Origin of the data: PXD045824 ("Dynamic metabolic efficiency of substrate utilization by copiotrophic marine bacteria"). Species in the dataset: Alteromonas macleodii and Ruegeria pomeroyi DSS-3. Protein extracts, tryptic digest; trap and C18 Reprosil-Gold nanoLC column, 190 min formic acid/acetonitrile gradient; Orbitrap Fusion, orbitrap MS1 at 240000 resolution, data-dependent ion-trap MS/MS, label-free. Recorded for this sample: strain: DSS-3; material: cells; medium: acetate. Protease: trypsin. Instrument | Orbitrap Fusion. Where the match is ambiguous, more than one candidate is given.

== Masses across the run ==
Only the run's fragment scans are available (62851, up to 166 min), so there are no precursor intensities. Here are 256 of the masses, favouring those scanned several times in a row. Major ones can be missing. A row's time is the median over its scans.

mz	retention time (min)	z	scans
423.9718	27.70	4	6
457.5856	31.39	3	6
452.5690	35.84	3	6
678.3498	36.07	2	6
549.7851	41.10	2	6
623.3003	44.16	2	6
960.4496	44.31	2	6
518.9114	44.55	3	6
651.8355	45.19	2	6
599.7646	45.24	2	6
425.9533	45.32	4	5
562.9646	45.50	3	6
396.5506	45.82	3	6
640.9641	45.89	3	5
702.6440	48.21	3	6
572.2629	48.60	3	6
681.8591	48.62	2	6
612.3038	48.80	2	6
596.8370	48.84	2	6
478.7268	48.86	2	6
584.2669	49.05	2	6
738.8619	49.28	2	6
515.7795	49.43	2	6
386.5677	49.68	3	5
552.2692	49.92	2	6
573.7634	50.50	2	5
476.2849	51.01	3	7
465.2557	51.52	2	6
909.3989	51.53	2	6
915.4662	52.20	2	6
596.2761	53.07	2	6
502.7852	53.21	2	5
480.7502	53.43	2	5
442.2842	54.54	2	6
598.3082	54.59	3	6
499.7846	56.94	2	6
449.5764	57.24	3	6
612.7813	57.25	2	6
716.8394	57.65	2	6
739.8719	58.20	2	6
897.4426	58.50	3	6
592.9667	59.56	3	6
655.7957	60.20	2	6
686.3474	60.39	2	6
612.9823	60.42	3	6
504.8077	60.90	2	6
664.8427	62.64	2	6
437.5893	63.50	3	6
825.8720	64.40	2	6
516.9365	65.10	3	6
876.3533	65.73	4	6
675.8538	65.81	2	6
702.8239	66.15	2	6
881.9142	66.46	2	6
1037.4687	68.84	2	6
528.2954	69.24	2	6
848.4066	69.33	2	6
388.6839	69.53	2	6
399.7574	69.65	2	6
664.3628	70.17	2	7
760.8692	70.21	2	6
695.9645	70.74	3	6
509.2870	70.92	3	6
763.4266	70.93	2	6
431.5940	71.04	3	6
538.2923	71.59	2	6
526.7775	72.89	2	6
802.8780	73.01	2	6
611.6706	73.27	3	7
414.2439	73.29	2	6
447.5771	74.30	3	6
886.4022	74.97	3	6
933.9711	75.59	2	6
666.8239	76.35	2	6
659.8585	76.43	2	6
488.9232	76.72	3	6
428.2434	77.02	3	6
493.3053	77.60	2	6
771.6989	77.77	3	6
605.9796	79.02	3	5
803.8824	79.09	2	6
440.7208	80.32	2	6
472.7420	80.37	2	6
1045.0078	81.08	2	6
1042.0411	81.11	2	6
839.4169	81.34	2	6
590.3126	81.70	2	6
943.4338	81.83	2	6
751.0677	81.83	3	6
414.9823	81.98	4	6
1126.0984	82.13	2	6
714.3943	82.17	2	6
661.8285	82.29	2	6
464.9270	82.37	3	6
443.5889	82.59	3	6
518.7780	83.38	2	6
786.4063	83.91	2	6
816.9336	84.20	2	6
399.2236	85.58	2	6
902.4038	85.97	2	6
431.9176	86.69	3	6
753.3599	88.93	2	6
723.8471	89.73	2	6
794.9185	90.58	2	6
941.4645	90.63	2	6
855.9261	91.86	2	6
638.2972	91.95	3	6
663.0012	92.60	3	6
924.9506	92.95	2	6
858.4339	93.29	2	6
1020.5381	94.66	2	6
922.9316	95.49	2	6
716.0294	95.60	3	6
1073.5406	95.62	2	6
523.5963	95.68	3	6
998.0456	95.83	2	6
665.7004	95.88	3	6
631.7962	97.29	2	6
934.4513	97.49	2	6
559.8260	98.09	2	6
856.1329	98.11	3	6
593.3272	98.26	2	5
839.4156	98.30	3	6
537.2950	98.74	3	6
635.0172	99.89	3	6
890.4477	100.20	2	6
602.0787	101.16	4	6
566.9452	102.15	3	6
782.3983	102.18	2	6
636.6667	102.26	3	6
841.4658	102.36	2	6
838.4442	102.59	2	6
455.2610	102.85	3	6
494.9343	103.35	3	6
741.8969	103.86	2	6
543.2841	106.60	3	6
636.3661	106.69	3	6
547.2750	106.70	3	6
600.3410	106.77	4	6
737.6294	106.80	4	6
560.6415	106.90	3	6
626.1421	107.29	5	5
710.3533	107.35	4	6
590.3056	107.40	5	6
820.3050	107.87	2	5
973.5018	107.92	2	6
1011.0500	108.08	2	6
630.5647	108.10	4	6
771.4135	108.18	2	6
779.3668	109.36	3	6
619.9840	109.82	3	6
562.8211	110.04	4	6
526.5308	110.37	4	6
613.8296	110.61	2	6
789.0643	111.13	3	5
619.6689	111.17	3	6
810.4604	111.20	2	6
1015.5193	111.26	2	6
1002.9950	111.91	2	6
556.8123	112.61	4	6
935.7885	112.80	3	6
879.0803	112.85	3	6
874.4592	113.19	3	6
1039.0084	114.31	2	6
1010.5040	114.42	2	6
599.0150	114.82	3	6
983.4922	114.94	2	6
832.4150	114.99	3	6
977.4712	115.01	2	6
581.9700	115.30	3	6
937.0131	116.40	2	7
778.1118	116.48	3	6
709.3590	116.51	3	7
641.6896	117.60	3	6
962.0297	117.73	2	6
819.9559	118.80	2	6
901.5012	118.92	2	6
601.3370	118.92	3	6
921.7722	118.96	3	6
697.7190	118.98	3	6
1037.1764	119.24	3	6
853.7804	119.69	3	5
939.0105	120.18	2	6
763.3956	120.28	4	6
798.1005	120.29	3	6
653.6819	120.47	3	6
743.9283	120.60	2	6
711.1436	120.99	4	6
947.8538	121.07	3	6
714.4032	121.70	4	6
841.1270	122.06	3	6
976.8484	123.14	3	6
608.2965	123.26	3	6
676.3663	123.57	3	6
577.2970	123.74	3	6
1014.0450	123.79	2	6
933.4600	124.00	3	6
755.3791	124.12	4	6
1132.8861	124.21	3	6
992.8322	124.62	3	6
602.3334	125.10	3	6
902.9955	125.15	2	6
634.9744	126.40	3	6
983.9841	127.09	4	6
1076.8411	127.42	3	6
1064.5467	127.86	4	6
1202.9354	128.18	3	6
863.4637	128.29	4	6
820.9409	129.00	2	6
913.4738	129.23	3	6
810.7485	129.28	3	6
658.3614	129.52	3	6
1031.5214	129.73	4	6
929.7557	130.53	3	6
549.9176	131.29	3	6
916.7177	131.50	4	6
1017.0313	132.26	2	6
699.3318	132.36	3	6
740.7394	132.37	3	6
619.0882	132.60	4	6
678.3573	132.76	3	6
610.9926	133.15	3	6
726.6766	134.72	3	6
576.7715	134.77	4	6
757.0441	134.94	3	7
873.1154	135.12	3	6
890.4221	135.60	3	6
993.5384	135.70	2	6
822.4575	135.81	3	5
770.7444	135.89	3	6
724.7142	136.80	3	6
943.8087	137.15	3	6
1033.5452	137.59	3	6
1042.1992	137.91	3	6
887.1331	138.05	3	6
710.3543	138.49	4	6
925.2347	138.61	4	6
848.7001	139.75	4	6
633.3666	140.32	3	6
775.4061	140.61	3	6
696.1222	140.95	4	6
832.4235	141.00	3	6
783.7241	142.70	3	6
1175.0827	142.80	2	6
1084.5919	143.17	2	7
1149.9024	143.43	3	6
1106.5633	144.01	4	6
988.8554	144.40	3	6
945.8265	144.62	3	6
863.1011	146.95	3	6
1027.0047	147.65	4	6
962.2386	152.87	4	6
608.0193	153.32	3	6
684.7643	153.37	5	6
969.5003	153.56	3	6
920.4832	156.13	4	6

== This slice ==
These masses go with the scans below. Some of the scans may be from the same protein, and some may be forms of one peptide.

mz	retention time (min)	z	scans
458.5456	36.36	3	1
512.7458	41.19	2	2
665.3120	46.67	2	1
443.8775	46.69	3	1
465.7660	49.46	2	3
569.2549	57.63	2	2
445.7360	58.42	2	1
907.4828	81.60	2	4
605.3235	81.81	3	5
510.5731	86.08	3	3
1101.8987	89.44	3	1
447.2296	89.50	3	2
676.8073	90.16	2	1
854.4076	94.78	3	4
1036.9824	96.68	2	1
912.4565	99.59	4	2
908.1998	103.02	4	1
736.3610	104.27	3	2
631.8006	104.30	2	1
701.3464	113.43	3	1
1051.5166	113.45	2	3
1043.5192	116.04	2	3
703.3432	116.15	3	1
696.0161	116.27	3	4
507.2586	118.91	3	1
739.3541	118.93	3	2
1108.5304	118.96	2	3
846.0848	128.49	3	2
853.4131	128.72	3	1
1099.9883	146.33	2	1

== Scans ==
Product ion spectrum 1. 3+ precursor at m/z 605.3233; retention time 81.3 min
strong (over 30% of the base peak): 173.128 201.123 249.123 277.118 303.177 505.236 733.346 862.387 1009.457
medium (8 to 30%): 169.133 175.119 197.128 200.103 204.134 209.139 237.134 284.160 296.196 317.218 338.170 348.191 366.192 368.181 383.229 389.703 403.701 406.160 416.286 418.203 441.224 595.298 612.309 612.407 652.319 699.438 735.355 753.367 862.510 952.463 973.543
Ions assigned: 204.134: y2, 317.218: y3, 416.286: y4, 612.407: y6, 699.438: y7, 862.510: y8, 237.134: b2, 441.224: b4, 595.298: b6, 652.319: b7, 753.367: b8, 952.463: b10, 973.543: y9-NH3, 366.192: b3-H2O, 735.355: b8-H2O, 368.181: b8-H2O++, 403.701: b9-H2O++, 209.139: a2, 284.160: internal SPV, 296.196: internal PVV, 383.229: internal SPVV
Match: HVFGPGGTAQYSPVVLGK
Chance of being right: 99%

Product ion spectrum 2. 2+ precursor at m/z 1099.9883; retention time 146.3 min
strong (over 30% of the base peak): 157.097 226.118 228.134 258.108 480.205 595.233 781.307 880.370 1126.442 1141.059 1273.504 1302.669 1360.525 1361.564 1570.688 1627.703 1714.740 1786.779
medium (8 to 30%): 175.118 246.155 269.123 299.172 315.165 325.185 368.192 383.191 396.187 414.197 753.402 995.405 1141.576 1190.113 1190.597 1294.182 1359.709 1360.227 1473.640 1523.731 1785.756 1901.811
Ions assigned: 175.118: y1, 480.205: y4, 595.233: y5, 781.307: y6, 880.370: y7, 995.405: y8, 1126.442: y9, 1273.504: y10, 1360.525: y11, 1473.640: y12, 1570.688: y13, 1627.703: y14, 1714.740: y15, 1785.756: y16, 157.097: b2, 228.134: b3, 299.172: b4, 414.197: b5, 396.187: b5-H2O, 258.108: internal AAD
Match: GVAADASGPLSFMDVWDAMCR
Chance of being right: 99%

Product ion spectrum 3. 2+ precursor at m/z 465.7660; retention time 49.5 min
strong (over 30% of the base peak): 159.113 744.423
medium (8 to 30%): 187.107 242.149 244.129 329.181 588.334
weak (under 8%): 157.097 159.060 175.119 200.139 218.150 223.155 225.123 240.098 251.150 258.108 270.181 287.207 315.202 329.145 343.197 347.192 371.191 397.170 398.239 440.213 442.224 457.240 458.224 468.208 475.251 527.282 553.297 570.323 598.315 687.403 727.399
Ions assigned: 218.150: y2, 347.192: y3, 475.251: y4, 588.334: y5, 687.403: y6, 744.423: y7, 187.107: b2, 244.129: b3, 343.197: b4, 200.139: y2-H2O, 329.181: y3-H2O, 457.240: y4-H2O, 458.224: y4-NH3, 570.323: y5-H2O, 727.399: y7-NH3, 159.113: a2, 315.202: a4, 157.097: internal VG, 240.098: internal QE-H2O, 242.149: internal LQ, 258.108: internal QE, 270.181: internal GVL, 329.145: internal QEA, 371.191: internal LQE, 398.239: internal GVLQ
Match: SVGVLQEAK
Chance of being right: 99%

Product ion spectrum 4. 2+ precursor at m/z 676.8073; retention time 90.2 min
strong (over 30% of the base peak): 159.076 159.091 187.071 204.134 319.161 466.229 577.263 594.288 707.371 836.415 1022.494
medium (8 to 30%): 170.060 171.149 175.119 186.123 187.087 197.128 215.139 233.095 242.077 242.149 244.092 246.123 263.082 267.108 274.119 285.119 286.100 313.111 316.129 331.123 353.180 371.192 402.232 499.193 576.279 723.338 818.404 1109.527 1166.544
Ions assigned: 204.134: y2, 319.161: y3, 466.229: y4, 594.288: y5, 707.371: y6, 836.415: y7, 1022.494: y8, 1109.527: y9, 1166.544: y10, 187.071: b2, 244.092: b3, 331.123: b4, 186.123: y2-H2O, 576.279: y5-H2O, 577.263: y5-NH3, 818.404: y7-H2O, 313.111: b4-H2O, 499.193: b5-H2O, 159.076: a2, 242.149: internal LQ, 246.123: internal SW-CO, 274.119: internal SW, 316.129: internal WE, 353.180: internal ELQ-H2O, 371.192: internal ELQ, 159.091: immonium W
Match: ADGSWELQFDGK
Chance of being right: 99%

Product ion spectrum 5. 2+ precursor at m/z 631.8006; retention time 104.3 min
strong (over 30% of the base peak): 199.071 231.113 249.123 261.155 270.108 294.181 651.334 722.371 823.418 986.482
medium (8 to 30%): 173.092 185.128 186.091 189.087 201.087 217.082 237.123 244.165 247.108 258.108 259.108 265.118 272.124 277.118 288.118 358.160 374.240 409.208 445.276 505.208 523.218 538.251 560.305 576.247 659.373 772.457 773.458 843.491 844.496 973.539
Ions assigned: 294.181: y2, 409.208: y3, 538.251: y4, 651.334: y5, 722.371: y6, 823.418: y7, 986.482: y8, 277.118: b2, 259.108: b2-H2O, 523.218: b4-H2O, 249.123: a2, 173.092: internal TA, 185.128: internal AL, 237.123: internal YT-CO, 247.108: internal YT-H2O, 265.118: internal YT, 358.160: internal LED
Match: EFYTALEDFK
Chance of being right: 99%
Probably co-isolated: DTAEALVDALGGK (2+), giving 217.082: b2, 261.155: y3, 288.118: b3, 374.240: y4, 445.276: y5, 560.305: y6, 659.373: y7, 772.457: y8, 843.491: y9

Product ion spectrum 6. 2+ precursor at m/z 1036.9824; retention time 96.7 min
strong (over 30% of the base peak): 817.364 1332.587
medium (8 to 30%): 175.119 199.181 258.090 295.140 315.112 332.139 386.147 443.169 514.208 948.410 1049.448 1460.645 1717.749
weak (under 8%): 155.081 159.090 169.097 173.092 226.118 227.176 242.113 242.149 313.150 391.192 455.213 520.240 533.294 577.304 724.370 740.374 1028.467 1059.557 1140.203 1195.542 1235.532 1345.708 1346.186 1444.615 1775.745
Ions assigned: 175.119: y1, 391.192: y3, 520.240: y4, 817.364: y7, 948.410: y8, 1049.448: y9, 1235.532: y10, 1332.587: y11, 1460.645: y12, 1717.749: y14, 227.176: b2, 740.374: b7, 199.181: a2, 155.081: internal GP, 169.097: internal PA, 226.118: internal QP, 242.149: internal LAG, 258.090: internal PC(cam), 315.112: internal GPC(cam), 386.147: internal PC(cam)Q, 443.169: internal GPC(cam)Q, 159.090: immonium W
Match: LLAGPC(cam)QPWTMPAEETDR with an M+1 precursor
Chance of being right: 99%

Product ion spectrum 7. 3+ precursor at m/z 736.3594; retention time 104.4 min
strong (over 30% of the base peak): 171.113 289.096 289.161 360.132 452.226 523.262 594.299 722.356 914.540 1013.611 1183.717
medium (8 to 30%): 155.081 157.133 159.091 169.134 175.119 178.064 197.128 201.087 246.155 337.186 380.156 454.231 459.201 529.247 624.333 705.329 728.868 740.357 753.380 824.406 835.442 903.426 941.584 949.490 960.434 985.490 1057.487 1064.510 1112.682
Ions assigned: 175.119: y1, 289.161: y3, 452.226: y4, 523.262: y5, 594.299: y6, 722.356: y7, 835.442: y8, 949.490: y9, 1064.510: y10, 171.113: b2, 454.231: b5, 624.333: b7, 753.380: b8, 824.406: b9, 705.329: y7-NH3, 155.081: internal GP, 169.134: internal PV-CO, 197.128: internal PV, 201.087: internal AE
Match: VAEGPVAEAFTADNLQAAYGGR
Chance of being right: 99%

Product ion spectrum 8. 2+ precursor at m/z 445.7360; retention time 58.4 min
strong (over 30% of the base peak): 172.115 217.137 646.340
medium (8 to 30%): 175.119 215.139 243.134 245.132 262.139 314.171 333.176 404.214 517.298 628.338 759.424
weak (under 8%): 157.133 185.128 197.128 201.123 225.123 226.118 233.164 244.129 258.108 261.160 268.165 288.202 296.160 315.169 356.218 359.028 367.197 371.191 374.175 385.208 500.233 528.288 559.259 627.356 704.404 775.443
Ions assigned: 262.139: y2, 333.176: y3, 404.214: y4, 517.298: y5, 646.340: y6, 759.424: y7, 245.132: b2, 374.175: b3, 244.129: y2-H2O, 315.169: y3-H2O, 217.137: a2, 157.133: internal LA-CO, 185.128: internal LA, 215.139: internal IE-CO, 225.123: internal IE-H2O, 243.134: internal IE, 258.108: internal AAD, 296.160: internal ELA-H2O, 314.171: internal ELA, 356.218: internal IEL, 371.191: internal LAAD, 385.208: internal ELAA
Match: MIELAADK
Chance of being right: 99%

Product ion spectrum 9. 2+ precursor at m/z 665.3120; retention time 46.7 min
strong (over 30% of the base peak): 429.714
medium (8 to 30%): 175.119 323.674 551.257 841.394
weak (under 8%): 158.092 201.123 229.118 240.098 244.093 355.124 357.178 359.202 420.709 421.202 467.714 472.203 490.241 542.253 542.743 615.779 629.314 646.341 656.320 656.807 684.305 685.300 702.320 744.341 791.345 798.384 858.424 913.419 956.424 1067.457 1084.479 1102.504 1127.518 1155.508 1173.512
Ions assigned: 175.119: y1, 490.241: y3, 646.341: y4, 858.424: y6, 429.714: y6++, 551.257: y8++, 615.779: y9++, 229.118: b2, 357.178: b3, 472.203: b4, 1155.508: b9, 158.092: y1-NH3, 629.314: y4-NH3, 744.341: y5-NH3, 841.394: y6-NH3, 420.709: y6-H2O++, 421.202: y6-NH3++, 956.424: y7-NH3, 1084.479: y8-NH3, 542.253: y8-H2O++, 542.743: y8-NH3++, 201.123: a2, 1127.518: a9, 244.093: internal QD, 684.305: internal PDRWE
Match: VEQDPDRWER
Chance of being right: 99%

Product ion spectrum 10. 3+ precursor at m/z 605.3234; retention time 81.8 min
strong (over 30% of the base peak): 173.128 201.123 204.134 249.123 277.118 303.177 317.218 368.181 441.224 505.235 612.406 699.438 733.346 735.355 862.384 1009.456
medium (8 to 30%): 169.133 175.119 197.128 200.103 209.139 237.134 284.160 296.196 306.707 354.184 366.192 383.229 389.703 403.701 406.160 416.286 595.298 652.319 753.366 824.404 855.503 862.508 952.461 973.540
Same precursor as scan 1. Recurring here: scan 1's b8, b10, y2, y3, y4, y6, y7 and y8.
Ions assigned: 204.134: y2, 317.218: y3, 416.286: y4, 612.406: y6, 306.707: y6++, 699.438: y7, 862.508: y8, 237.134: b2, 441.224: b4, 595.298: b6, 652.319: b7, 753.366: b8, 824.404: b9, 952.461: b10, 973.540: y9-NH3, 366.192: b3-H2O, 735.355: b8-H2O, 368.181: b8-H2O++, 403.701: b9-H2O++, 209.139: a2, 169.133: internal PV-CO, 197.128: internal PV, 200.103: internal AQ, 284.160: internal SPV, 296.196: internal PVV, 383.229: internal SPVV
Match: HVFGPGGTAQYSPVVLGK
Chance of being right: 99%

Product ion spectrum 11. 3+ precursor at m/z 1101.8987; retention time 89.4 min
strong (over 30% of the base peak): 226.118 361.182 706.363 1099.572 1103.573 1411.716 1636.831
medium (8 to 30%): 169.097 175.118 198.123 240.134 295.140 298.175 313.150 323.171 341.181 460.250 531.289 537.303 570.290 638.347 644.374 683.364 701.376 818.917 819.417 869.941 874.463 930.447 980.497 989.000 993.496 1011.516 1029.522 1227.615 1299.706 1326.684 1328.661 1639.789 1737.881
Ions assigned: none made
Match: unidentified
Several fragments fit a peptide of similar m/z: LSQGTTLGGDVPVTPAATPQPSQPQTELAVGER (3+), giving 175.118: y1, 361.182: y3, 460.250: y4, 531.289: y5, 644.374: y6, 874.463: y8, 930.447: b10, 1029.522: b11, 1099.572: y10, 1326.684: b14, 1411.716: y13, 1636.831: y15, 1737.881: y16

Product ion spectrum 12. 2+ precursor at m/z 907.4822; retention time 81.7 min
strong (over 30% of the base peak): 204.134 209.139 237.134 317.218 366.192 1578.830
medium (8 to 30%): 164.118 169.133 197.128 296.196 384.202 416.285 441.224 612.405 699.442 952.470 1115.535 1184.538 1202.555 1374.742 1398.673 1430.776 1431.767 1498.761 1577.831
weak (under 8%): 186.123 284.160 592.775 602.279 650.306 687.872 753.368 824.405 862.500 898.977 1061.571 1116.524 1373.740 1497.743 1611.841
Same neutral mass as scan 10, in a different charge state and at about the same time. Recurring here: that scan's b9, b10, y2, y3, y4, y6, y7 and y8.
Ions assigned: 204.134: y2, 317.218: y3, 416.285: y4, 612.405: y6, 699.442: y7, 862.500: y8, 1373.740: y14, 1430.776: y15, 1577.831: y16, 237.134: b2, 384.202: b3, 441.224: b4, 753.368: b8, 824.405: b9, 952.470: b10, 1115.535: b11, 1202.555: b12, 650.306: b13++, 1398.673: b14, 1497.743: b15, 186.123: y2-H2O, 366.192: b3-H2O, 1184.538: b12-H2O, 592.775: b12-H2O++, 209.139: a2, 898.977: parent-NH3++, 169.133: internal PV-CO, 197.128: internal PV, 284.160: internal SPV, 296.196: internal PVV, 1431.767: y15 13C, 1578.830: y16 13C
Match: HVFGPGGTAQYSPVVLGK
Chance of being right: 99%

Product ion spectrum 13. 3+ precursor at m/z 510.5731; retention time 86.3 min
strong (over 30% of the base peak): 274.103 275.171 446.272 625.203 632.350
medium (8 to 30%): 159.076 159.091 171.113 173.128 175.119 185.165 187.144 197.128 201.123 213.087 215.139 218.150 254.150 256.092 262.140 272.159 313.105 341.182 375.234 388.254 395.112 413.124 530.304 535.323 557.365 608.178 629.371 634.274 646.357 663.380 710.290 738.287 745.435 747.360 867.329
Ions assigned: 218.150: y2, 275.171: y3, 388.254: y4, 535.323: y5, 663.380: y6, 413.124: b3, 625.203: b5, 313.105: b5++, 738.287: b6, 867.329: b7, 201.123: y2-NH3, 646.357: y6-NH3, 395.112: b3-H2O, 710.290: a6
Match: C(cam)DHPDIEQFIGAK
Chance of being right: 99%

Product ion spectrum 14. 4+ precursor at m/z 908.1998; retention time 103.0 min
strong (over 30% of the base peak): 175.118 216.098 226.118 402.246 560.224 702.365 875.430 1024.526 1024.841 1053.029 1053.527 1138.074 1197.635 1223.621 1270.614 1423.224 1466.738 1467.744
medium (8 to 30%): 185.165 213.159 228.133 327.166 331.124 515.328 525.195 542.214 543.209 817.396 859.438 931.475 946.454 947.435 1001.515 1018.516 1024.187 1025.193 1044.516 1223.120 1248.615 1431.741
Ions assigned: 175.118: y1, 702.365: y5, 817.396: y6, 1001.515: y8, 1197.635: y10, 1466.738: y13, 931.475: y17++, 1053.029: y20++, 1138.074: y22++, 1223.120: y24++, 1423.224: y28++, 1024.187: y30+++, 216.098: b2, 331.124: b3, 560.224: b6, 1044.516: y20-NH3++, 542.214: b6-H2O, 543.209: b6-NH3, 226.118: internal PQ, 228.133: internal GLG, 327.166: internal PQT, 1024.526: y30+++ 13C, 1053.527: y20++ 13C, 1223.621: y24++ 13C, 1467.744: y13 13C
Match: TNDTGAPQTEGLGLGLGGEN(-nh3)GLKPGDPVALDQHYVR
Chance of being right: 35%

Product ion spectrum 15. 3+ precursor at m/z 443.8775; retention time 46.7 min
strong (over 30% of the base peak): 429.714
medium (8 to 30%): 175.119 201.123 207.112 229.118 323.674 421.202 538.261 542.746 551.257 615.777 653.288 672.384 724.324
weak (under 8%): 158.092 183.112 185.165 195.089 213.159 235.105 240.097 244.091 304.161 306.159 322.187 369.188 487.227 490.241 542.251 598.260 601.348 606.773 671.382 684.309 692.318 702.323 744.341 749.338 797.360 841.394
Same neutral mass as scan 9, at another charge and at about the same time. Shared peaks include scan 9's b2, y1, y3, y6++, y8++ and y9++.
Ions assigned: 175.119: y1, 304.161: y2, 490.241: y3, 323.674: y4++, 429.714: y6++, 487.227: y7++, 551.257: y8++, 615.777: y9++, 229.118: b2, 158.092: y1-NH3, 744.341: y5-NH3, 841.394: y6-NH3, 421.202: y6-NH3++, 542.251: y8-H2O++, 542.746: y8-NH3++, 606.773: y9-H2O++, 201.123: a2, 244.091: internal QD, 369.188: internal PDR, 684.309: internal PDRWE
Match: VEQDPDRWER
Chance of being right: 99%

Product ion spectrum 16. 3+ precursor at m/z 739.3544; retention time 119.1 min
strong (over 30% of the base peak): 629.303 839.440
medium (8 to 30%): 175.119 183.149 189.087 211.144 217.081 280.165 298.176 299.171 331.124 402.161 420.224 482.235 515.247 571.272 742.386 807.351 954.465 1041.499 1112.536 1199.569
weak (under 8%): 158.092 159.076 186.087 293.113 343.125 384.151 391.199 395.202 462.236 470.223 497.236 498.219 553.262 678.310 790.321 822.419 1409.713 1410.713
Ions assigned: 175.119: y1, 395.202: y3, 482.235: y4, 629.303: y5, 742.386: y6, 839.440: y7, 420.224: y7++, 954.465: y8, 1041.499: y9, 1112.536: y10, 1199.569: y11, 1409.713: y13, 217.081: b2, 331.124: b3, 402.161: b4, 515.247: b5, 678.310: b6, 807.351: b7, 158.092: y1-NH3, 822.419: y7-NH3, 384.151: b4-H2O, 497.236: b5-H2O, 498.219: b5-NH3, 790.321: b7-NH3, 189.087: a2, 159.076: internal SA, 183.149: internal PL-CO, 186.087: internal NA, 211.144: internal PL, 280.165: internal PLS-H2O, 293.113: internal YE, 298.176: internal PLS, 299.171: internal NAL, 462.236: internal NALY, 571.272: internal PLSASD, 1410.713: y13 13C
Match: SENALYEPLSASDPLFSGYR
Chance of being right: 99%

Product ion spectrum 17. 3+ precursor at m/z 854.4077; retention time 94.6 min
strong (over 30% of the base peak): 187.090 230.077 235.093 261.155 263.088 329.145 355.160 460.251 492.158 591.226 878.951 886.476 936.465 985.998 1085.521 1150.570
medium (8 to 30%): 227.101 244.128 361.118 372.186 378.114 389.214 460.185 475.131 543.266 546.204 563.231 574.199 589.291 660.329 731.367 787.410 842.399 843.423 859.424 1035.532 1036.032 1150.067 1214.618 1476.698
Ions assigned: 261.155: y2, 389.214: y3, 460.251: y4, 589.291: y5, 660.329: y6, 731.367: y7, 859.424: y8, 1085.521: y10, 543.266: y10++, 878.951: y16++, 936.465: y17++, 985.998: y18++, 1035.532: y19++, 1150.067: y21++, 263.088: b2, 378.114: b3, 492.158: b4, 591.226: b5, 1476.698: b13, 244.128: y2-NH3, 372.186: y3-NH3, 842.399: y8-NH3, 475.131: b4-NH3, 574.199: b5-NH3, 235.093: a2, 563.231: a5, 227.101: internal PE, 230.077: internal DN, 329.145: internal DNV, 355.160: internal PEQ, 361.118: internal MDN, 460.185: internal MDNV, 1036.032: y19++ 13C, 1150.570: y21++ 13C
Match: MMDNVVDASRFPLPEQAAEAQNK
Chance of being right: 99%

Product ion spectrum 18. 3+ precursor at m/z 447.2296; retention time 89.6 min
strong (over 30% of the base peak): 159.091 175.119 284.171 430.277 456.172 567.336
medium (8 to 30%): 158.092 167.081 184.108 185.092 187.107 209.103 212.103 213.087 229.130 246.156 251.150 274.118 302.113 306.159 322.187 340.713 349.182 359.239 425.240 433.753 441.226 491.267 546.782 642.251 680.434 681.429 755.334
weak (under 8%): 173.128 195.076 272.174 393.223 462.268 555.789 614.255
Ions assigned: 175.119: y1, 246.156: y2, 359.239: y3, 430.277: y4, 567.336: y5, 284.171: y5++, 340.713: y6++, 433.753: y7++, 491.267: y8++, 555.789: y9++, 158.092: y1-NH3, 229.130: y2-NH3, 425.240: y7-NH3++, 546.782: y9-H2O++, 212.103: b2-H2O, 213.087: b2-NH3, 456.172: b4-H2O, 642.251: b5-H2O, 755.334: b6-H2O, 441.226: parent-H2O+++, 209.103: internal HA, 251.150: internal LH, 274.118: internal DW-CO, 302.113: internal DW, 322.187: internal LHA, 393.223: internal HAIA, 159.091: immonium W
Match: QTEDWLHAIAR
Chance of being right: 99%

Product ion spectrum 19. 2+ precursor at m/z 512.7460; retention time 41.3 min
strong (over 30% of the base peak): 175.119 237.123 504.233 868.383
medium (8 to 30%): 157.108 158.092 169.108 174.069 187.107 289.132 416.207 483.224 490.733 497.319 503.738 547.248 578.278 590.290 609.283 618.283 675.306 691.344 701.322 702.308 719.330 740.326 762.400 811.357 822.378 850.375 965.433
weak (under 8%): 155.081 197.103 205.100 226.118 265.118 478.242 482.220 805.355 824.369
Ions assigned: 175.119: y1, 478.242: y4, 609.283: y5, 740.326: y6, 811.357: y7, 868.383: y8, 416.207: b4, 547.248: b5, 618.283: b6, 719.330: b7, 850.375: b8, 157.108: y1-H2O, 158.092: y1-NH3, 289.132: y2-NH3, 197.103: b2-NH3, 265.118: b5-H2O++, 701.322: b7-H2O, 702.308: b7-NH3, 590.290: a6, 822.378: a8, 503.738: parent-H2O++, 504.233: parent-NH3++
Match: RGAMMATMR
Chance of being right: 99%

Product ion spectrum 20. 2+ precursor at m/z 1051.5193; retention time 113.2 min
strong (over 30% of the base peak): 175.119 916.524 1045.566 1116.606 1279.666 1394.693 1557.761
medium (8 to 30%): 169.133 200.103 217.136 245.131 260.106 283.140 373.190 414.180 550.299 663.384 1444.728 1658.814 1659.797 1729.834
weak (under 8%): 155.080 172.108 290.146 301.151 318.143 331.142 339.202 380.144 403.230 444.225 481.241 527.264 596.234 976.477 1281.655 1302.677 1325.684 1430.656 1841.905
Ions assigned: 175.119: y1, 290.146: y2, 403.230: y3, 550.299: y4, 663.384: y5, 916.524: y8, 1045.566: y9, 1116.606: y10, 1279.666: y11, 1394.693: y12, 1557.761: y13, 1658.814: y14, 1729.834: y15, 245.131: b2, 373.190: b3, 444.225: b4, 527.264: b5-H2O, 217.136: a2, 155.080: internal PG, 172.108: internal QA-CO, 200.103: internal QA, 260.106: internal MQ, 283.140: internal QAT-H2O, 301.151: internal QAT, 331.142: internal MQA, 380.144: internal TYD
Match: IMQATYDYAEPGVIFIDR
Chance of being right: 99%

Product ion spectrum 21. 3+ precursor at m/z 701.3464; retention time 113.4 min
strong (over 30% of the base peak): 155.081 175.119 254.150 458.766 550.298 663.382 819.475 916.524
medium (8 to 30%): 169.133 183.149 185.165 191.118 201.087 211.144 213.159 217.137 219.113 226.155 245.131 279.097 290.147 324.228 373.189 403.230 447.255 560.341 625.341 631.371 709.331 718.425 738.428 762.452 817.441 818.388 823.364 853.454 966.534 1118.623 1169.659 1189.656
Same neutral mass as scan 20, at another charge and at about the same time. The peaks in common include that scan's b2, b3, y1, y2, y3, y4, y5 and y8.
Ions assigned: 175.119: y1, 290.147: y2, 403.230: y3, 550.298: y4, 663.382: y5, 762.452: y6, 819.475: y7, 916.524: y8, 458.766: y8++, 245.131: b2, 373.189: b3, 823.364: b7, 217.137: a2, 155.081: internal PG, 185.165: internal VI-CO, 201.087: internal AE, 213.159: internal VI, 254.150: internal PGV, 279.097: internal YD
Match: IMQATYDYAEPGVIFIDR
Chance of being right: 99%
Probably co-isolated: FAASGWHVIEIDGHDPAAIDAALTQAK (4+), giving 219.113: b2, 447.255: y4, 560.341: y5, 817.441: y8, 1169.659: y12

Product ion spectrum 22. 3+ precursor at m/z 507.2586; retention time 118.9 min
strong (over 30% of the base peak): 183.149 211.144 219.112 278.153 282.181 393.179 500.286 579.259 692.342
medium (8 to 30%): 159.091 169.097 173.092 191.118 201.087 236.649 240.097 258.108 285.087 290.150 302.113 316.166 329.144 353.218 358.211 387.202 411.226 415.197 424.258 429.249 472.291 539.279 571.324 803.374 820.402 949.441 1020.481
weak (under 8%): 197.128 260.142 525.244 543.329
Ions assigned: 278.153: y2, 393.179: y3, 579.259: y4, 692.342: y5, 820.402: y6, 949.441: y7, 1020.481: y8, 219.112: b2, 290.150: b3, 387.202: b4, 500.286: b5, 571.324: b6, 260.142: y2-H2O, 803.374: y6-NH3, 191.118: a2, 472.291: a5, 543.329: a6, 169.097: internal AP, 173.092: internal AE-CO, 183.149: internal PI-CO, 201.087: internal AE, 211.144: internal PI, 240.097: internal EQ-H2O, 258.108: internal EQ, 282.181: internal API, 302.113: internal WD, 329.144: internal AEQ, 353.218: internal AAPI, 411.226: internal PIAE, 415.197: internal IWD, 539.279: internal PIAEQ, 159.091: immonium W
Match: FAAPIAEQIWDMK
Chance of being right: 99%

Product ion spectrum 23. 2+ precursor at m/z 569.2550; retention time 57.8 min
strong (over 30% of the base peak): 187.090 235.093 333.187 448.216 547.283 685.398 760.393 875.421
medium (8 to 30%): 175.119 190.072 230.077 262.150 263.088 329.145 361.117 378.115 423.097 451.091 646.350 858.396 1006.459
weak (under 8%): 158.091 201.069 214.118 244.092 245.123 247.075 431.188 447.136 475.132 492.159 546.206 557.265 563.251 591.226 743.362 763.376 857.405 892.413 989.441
Relative to scan 17, this peptide measures about 1423.71 Da lighter. Shared peaks include that scan's b2, b3, b4 and b5.
Ions assigned: 175.119: y1, 262.150: y2, 333.187: y3, 448.216: y4, 547.283: y5, 646.350: y6, 760.393: y7, 875.421: y8, 1006.459: y9, 263.088: b2, 378.115: b3, 492.159: b4, 591.226: b5, 158.091: y1-NH3, 245.123: y2-NH3, 431.188: y4-NH3, 743.362: y7-NH3, 857.405: y8-H2O, 858.396: y8-NH3, 989.441: y9-NH3, 475.132: b4-NH3, 235.093: a2, 214.118: internal NV, 230.077: internal DN, 247.075: internal MD, 329.145: internal DNV, 361.117: internal MDN
Match: MMDNVVDASR
Chance of being right: 99%

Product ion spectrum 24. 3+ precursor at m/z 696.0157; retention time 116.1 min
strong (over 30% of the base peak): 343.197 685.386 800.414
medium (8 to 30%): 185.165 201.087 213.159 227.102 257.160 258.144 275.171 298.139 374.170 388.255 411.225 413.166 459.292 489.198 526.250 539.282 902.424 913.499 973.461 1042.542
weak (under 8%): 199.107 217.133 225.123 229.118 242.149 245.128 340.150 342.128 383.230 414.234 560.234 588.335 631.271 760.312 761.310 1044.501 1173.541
Ions assigned: 275.171: y2, 388.255: y3, 459.292: y4, 588.335: y5, 685.386: y6, 343.197: y6++, 800.414: y7, 913.499: y8, 1042.542: y9, 213.159: b2, 414.234: b4, 902.424: b8, 973.461: b9, 1044.501: b10, 1173.541: b11, 257.160: y2-H2O, 258.144: y2-NH3, 185.165: a2, 199.107: internal PE-CO, 201.087: internal AE, 217.133: internal PF-CO, 227.102: internal PE, 229.118: internal LD, 242.149: internal LQ, 245.128: internal PF, 298.139: internal PEA, 342.128: internal DPE, 374.170: internal PFE, 411.225: internal PEAL, 413.166: internal DPEA, 489.198: internal PFED, 539.282: internal PEALQ, 560.234: internal PFEDA, 631.271: internal PFEDAA
Match: LVSNPFEDAAELDPEALQK
Chance of being right: 99%

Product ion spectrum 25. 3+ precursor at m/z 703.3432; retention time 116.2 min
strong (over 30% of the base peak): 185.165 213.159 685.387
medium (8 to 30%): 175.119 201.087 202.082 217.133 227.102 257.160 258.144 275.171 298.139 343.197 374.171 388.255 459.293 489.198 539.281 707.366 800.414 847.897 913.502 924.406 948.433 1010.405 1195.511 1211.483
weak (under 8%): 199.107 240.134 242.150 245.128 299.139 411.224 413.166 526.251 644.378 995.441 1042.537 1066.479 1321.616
Relative to scan 24, the neutral mass is about 21.98 Da heavier. Shared peaks include that scan's y2, y3, y4, y6, y6++, y7, y8 and y9. Moved by the same mass: that scan's b8 to 924.406, b9 to 995.441, b10 to 1066.479.
Ions assigned: 275.171: y2, 388.255: y3, 459.293: y4, 685.387: y6, 343.197: y6++, 800.414: y7, 913.502: y8, 1042.537: y9, 1321.616: y12, 847.897: y15++, 948.433: y17++, 213.159: b2, 924.406: b8, 995.441: b9, 1066.479: b10, 257.160: y2-H2O, 258.144: y2-NH3, 185.165: a2, 199.107: internal PE-CO, 201.087: internal AE, 202.082: internal SN, 217.133: internal PF-CO, 227.102: internal PE, 242.150: internal LQ, 245.128: internal PF, 298.139: internal PEA, 374.171: internal PFE, 411.224: internal PEAL, 413.166: internal DPEA, 539.281: internal PEALQ
Match: LVSNPFEDAAELDPEALQK plus a sodium ion in place of a proton (+21.982 Da), site not determined
Chance of being right: 90%

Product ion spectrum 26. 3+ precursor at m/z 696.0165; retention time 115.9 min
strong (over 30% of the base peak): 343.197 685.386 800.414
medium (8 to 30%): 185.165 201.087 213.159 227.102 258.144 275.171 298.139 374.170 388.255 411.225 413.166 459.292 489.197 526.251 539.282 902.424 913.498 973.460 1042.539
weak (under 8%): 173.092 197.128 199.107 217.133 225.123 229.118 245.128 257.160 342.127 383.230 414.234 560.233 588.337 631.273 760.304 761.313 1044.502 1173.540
Same precursor as scan 24 and at about the same time. Shared peaks include scan 24's y3, y4, y5, y6, y6++, y7, y8 and y9.
Ions assigned: 275.171: y2, 388.255: y3, 459.292: y4, 588.337: y5, 685.386: y6, 343.197: y6++, 800.414: y7, 913.498: y8, 1042.539: y9, 213.159: b2, 414.234: b4, 902.424: b8, 973.460: b9, 1044.502: b10, 1173.540: b11, 257.160: y2-H2O, 258.144: y2-NH3, 185.165: a2, 173.092: internal AE-CO, 199.107: internal PE-CO, 201.087: internal AE, 217.133: internal PF-CO, 227.102: internal PE, 229.118: internal LD, 245.128: internal PF, 298.139: internal PEA, 342.127: internal DPE, 374.170: internal PFE, 411.225: internal PEAL, 413.166: internal DPEA, 489.197: internal PFED, 539.282: internal PEALQ, 560.233: internal PFEDA, 631.273: internal PFEDAA
Match: LVSNPFEDAAELDPEALQK
Chance of being right: 99%

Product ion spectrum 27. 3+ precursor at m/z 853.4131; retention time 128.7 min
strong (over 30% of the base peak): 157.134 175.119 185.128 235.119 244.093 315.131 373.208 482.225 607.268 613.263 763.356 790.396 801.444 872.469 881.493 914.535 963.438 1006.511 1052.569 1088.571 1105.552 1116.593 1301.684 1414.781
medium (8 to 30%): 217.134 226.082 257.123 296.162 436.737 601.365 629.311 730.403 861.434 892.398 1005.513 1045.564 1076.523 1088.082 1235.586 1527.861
Ions assigned: 790.396: y8, 861.434: y9, 1105.552: y11, 185.128: b2, 1235.586: y23-NH3++, 157.134: a2
Match: ALAQDADLYLLDEPFAGVDAATEK with a sodium ion in place of a proton (+21.982 Da); the site is not settled
Chance of being right: 40%

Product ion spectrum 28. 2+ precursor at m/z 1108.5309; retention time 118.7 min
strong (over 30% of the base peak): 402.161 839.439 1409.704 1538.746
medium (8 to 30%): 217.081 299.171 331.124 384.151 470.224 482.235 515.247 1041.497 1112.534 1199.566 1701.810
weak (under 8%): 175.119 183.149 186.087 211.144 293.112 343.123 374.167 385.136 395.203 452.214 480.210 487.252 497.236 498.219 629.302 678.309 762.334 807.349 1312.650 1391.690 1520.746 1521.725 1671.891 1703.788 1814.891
Same neutral mass as scan 16, at another charge and at about the same time. Recurring here: that scan's y3, y4, y5, y7, y9, y10, y11 and y13.
Ions assigned: 175.119: y1, 395.203: y3, 482.235: y4, 629.302: y5, 839.439: y7, 1041.497: y9, 1112.534: y10, 1199.566: y11, 1312.650: y12, 1409.704: y13, 1538.746: y14, 1701.810: y15, 1814.891: y16, 217.081: b2, 331.124: b3, 402.161: b4, 515.247: b5, 678.309: b6, 807.349: b7, 1391.690: y13-H2O, 1520.746: y14-H2O, 1521.725: y14-NH3, 384.151: b4-H2O, 385.136: b4-NH3, 497.236: b5-H2O, 498.219: b5-NH3, 374.167: a4, 487.252: a5, 183.149: internal PL-CO, 186.087: internal NA, 211.144: internal PL, 293.112: internal YE, 299.171: internal NAL
Match: SENALYEPLSASDPLFSGYR
Chance of being right: 99%

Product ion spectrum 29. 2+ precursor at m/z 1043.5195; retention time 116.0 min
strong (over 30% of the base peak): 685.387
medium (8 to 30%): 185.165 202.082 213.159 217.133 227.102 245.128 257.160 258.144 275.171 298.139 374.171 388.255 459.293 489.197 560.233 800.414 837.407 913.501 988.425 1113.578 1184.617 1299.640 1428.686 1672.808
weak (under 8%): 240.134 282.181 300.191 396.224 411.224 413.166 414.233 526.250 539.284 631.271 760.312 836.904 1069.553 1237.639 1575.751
The same neutral mass as scan 24, at another charge and at about the same time. The peaks in common include scan 24's b2, b4, y2, y3, y4, y6, y7 and y8.
Ions assigned: 275.171: y2, 388.255: y3, 459.293: y4, 685.387: y6, 800.414: y7, 913.501: y8, 1113.578: y10, 1184.617: y11, 1299.640: y12, 1428.686: y13, 1575.751: y14, 1672.808: y15, 836.904: y15++, 213.159: b2, 300.191: b3, 414.233: b4, 257.160: y2-H2O, 258.144: y2-NH3, 282.181: b3-H2O, 396.224: b4-H2O, 185.165: a2, 202.082: internal SN, 217.133: internal PF-CO, 227.102: internal PE, 245.128: internal PF, 298.139: internal PEA, 374.171: internal PFE, 411.224: internal PEAL, 413.166: internal DPEA, 489.197: internal PFED, 539.284: internal PEALQ, 560.233: internal PFEDA, 631.271: internal PFEDAA, 837.407: y15++ 13C
Match: LVSNPFEDAAELDPEALQK
Chance of being right: 99%

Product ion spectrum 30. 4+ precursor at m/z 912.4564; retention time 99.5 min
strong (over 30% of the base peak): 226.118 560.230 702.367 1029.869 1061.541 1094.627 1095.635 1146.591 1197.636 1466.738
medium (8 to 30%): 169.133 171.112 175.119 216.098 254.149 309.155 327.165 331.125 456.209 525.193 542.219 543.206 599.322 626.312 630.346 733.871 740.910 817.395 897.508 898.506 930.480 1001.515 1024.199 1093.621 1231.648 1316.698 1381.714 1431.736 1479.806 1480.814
Ions assigned: 175.119: y1, 702.367: y5, 817.395: y6, 930.480: y7, 1001.515: y8, 1197.636: y10, 599.322: y10++, 1466.738: y13, 733.871: y13++, 1061.541: y20++, 1146.591: y22++, 1231.648: y24++, 1316.698: y26++, 1431.736: y28++, 1029.869: y30+++, 216.098: b2, 331.125: b3, 560.230: b6, 542.219: b6-H2O, 543.206: b6-NH3, 171.112: internal GL, 226.118: internal PQ, 309.155: internal PQT-H2O, 327.165: internal PQT, 456.209: internal PQTE, 626.312: internal PQTEGL
Match: TNDTGAPQTEGLGLGLGGENGLKPGDPVALDQHYVR
Chance of being right: 90%

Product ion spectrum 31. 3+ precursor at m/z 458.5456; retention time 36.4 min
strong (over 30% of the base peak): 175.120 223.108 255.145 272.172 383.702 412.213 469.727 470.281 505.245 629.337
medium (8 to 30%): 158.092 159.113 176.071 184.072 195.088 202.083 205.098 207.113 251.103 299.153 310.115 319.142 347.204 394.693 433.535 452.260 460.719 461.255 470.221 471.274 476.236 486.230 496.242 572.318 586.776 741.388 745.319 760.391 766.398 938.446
Ions assigned: 175.120: y1, 272.172: y2, 572.318: y5, 629.337: y6, 766.398: y7, 383.702: y7++, 412.213: y8++, 938.446: y9, 469.727: y9++, 505.245: y10++, 586.776: y11++, 202.083: b3, 158.092: y1-NH3, 255.145: y2-NH3, 460.719: y9-H2O++, 496.242: y10-H2O++, 184.072: b3-H2O, 195.088: internal GH, 223.108: internal SY-CO, 251.103: internal SY, 310.115: internal DGH
Match: GGSYADGHGNSVPR
Chance of being right: 99%

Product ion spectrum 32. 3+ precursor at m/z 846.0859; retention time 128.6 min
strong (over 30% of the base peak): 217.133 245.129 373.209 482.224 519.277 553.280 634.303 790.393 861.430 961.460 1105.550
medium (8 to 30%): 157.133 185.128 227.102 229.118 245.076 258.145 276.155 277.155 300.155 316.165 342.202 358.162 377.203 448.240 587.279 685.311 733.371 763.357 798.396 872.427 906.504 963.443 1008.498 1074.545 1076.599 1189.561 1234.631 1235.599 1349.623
Ions assigned: 276.155: y2, 377.203: y3, 448.240: y4, 519.277: y5, 634.303: y6, 733.371: y7, 790.393: y8, 861.430: y9, 1008.498: y10, 1105.550: y11, 553.280: y11++, 1349.623: y13, 185.128: b2, 685.311: b7, 798.396: b8, 961.460: b9, 1074.545: b10, 258.145: y2-H2O, 482.224: b5-NH3, 157.133: a2, 217.133: internal PF-CO, 227.102: internal EP, 229.118: internal DL, 245.076: internal DE, 245.129: internal PF, 277.155: internal LY, 300.155: internal ADL, 316.165: internal PFA, 342.202: internal LLD, 358.162: internal LDE, 587.279: internal PFAGVD
Match: ALAQDADLYLLDEPFAGVDAATEK
Chance of being right: 99%
Probably co-isolated: AGITANAIC(cam)PGYIATEMVM(ox)AIPEK (3+), giving 373.209: y3, 872.427: b9, 1189.561: b12, 1235.599: y11

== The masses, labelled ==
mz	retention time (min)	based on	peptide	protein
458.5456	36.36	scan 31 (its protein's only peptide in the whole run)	GGSYADGHGNSVPR	FAD-binding dehydrogenase (A0A9Q3WJZ2) (rests on one peptide)
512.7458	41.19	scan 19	RGAMMATMR	Vitamin B12-dependent ribonucleotide reductase (Q5LNK9)
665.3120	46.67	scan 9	VEQDPDRWER	Vitamin B12-dependent ribonucleotide reductase (Q5LNK9)
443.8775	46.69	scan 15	VEQDPDRWER	Vitamin B12-dependent ribonucleotide reductase (Q5LNK9)
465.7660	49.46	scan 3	SVGVLQEAK	Uncharacterized protein (Q5LMH6)
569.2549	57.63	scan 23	MMDNVVDASR	Vitamin B12-dependent ribonucleotide reductase (Q5LNK9)
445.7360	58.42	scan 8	MIELAADK	sitB
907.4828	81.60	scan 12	HVFGPGGTAQYSPVVLGK	Uncharacterized protein (Q5LMH6)
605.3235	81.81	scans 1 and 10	HVFGPGGTAQYSPVVLGK	Uncharacterized protein (Q5LMH6)
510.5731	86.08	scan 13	C(cam)DHPDIEQFIGAK	Vitamin B12-dependent ribonucleotide reductase (Q5LNK9)
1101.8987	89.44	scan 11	no label	-
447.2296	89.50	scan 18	QTEDWLHAIAR	Vitamin B12-dependent ribonucleotide reductase (Q5LNK9)
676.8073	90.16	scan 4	ADGSWELQFDGK	Vitamin B12-dependent ribonucleotide reductase (Q5LNK9)
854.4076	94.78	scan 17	MMDNVVDASRFPLPEQAAEAQNK	Vitamin B12-dependent ribonucleotide reductase (Q5LNK9)
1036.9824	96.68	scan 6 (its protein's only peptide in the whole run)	LLAGPC(cam)QPWTMPAEETDR with an M+1 precursor	Polysaccharide deacetylase (Q5LVZ4) (rests on one peptide)
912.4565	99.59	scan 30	TNDTGAPQTEGLGLGLGGENGLKPGDPVALDQHYVR	Uncharacterized protein (Q5LMH6)
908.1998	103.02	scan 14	TNDTGAPQTEGLGLGLGGEN(-nh3)GLKPGDPVALDQHYVR (only a guess)	Uncharacterized protein (Q5LMH6), if the peptide is right
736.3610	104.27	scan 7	VAEGPVAEAFTADNLQAAYGGR	sitB
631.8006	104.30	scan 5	EFYTALEDFK	Vitamin B12-dependent ribonucleotide reductase (Q5LNK9)
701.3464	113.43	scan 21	IMQATYDYAEPGVIFIDR	Vitamin B12-dependent ribonucleotide reductase (Q5LNK9)
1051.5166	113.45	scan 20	IMQATYDYAEPGVIFIDR	Vitamin B12-dependent ribonucleotide reductase (Q5LNK9)
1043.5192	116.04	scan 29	LVSNPFEDAAELDPEALQK	Vitamin B12-dependent ribonucleotide reductase (Q5LNK9)
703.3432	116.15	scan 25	LVSNPFEDAAELDPEALQK and a sodium ion in place of a proton (+21.982 Da), position not fixed by the fragments	Vitamin B12-dependent ribonucleotide reductase (Q5LNK9)
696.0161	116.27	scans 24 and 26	LVSNPFEDAAELDPEALQK	Vitamin B12-dependent ribonucleotide reductase (Q5LNK9)
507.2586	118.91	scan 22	FAAPIAEQIWDMK	Vitamin B12-dependent ribonucleotide reductase (Q5LNK9)
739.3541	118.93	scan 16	SENALYEPLSASDPLFSGYR	Uncharacterized protein (Q5LMH6)
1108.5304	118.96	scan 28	SENALYEPLSASDPLFSGYR	Uncharacterized protein (Q5LMH6)
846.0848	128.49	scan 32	ALAQDADLYLLDEPFAGVDAATEK	sitB
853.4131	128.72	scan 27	ALAQDADLYLLDEPFAGVDAATEK and a sodium ion in place of a proton (+21.982 Da), position not fixed by the fragments (only a guess)	sitB, if the peptide is right
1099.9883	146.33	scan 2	GVAADASGPLSFMDVWDAMCR	Vitamin B12-dependent ribonucleotide reductase (Q5LNK9)

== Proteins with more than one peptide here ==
- Scans 1, 3, 10, 12, 16, 28 and 30: 4 peptides of Uncharacterized protein (SPO3587, Q5LMH6). These scans cover residues 2-21, 24-59, 86-94 and 184-201 of its 209 residues. Scan 14 may belong here too.
- Scans 2, 4, 5, 9, 13, 15, 17, 18, 19, 20, 21, 22, 23, 24, 25, 26 and 29: 12 peptides of Vitamin B12-dependent ribonucleotide reductase (SPO3194, Q5LNK9). These scans cover residues 4-16, 45-64, 132-152, 161-182, 207-218, 232-249, 289-307, 315-337 and 366-376 of its 760 residues.
- Scans 7, 8 and 32: 3 peptides of Manganese ABC transporter, ATP-binding protein (sitB, Q5LN47). These scans cover residues 1-8, 168-191 and 232-253 of its 267 residues. Scan 27 may belong here too.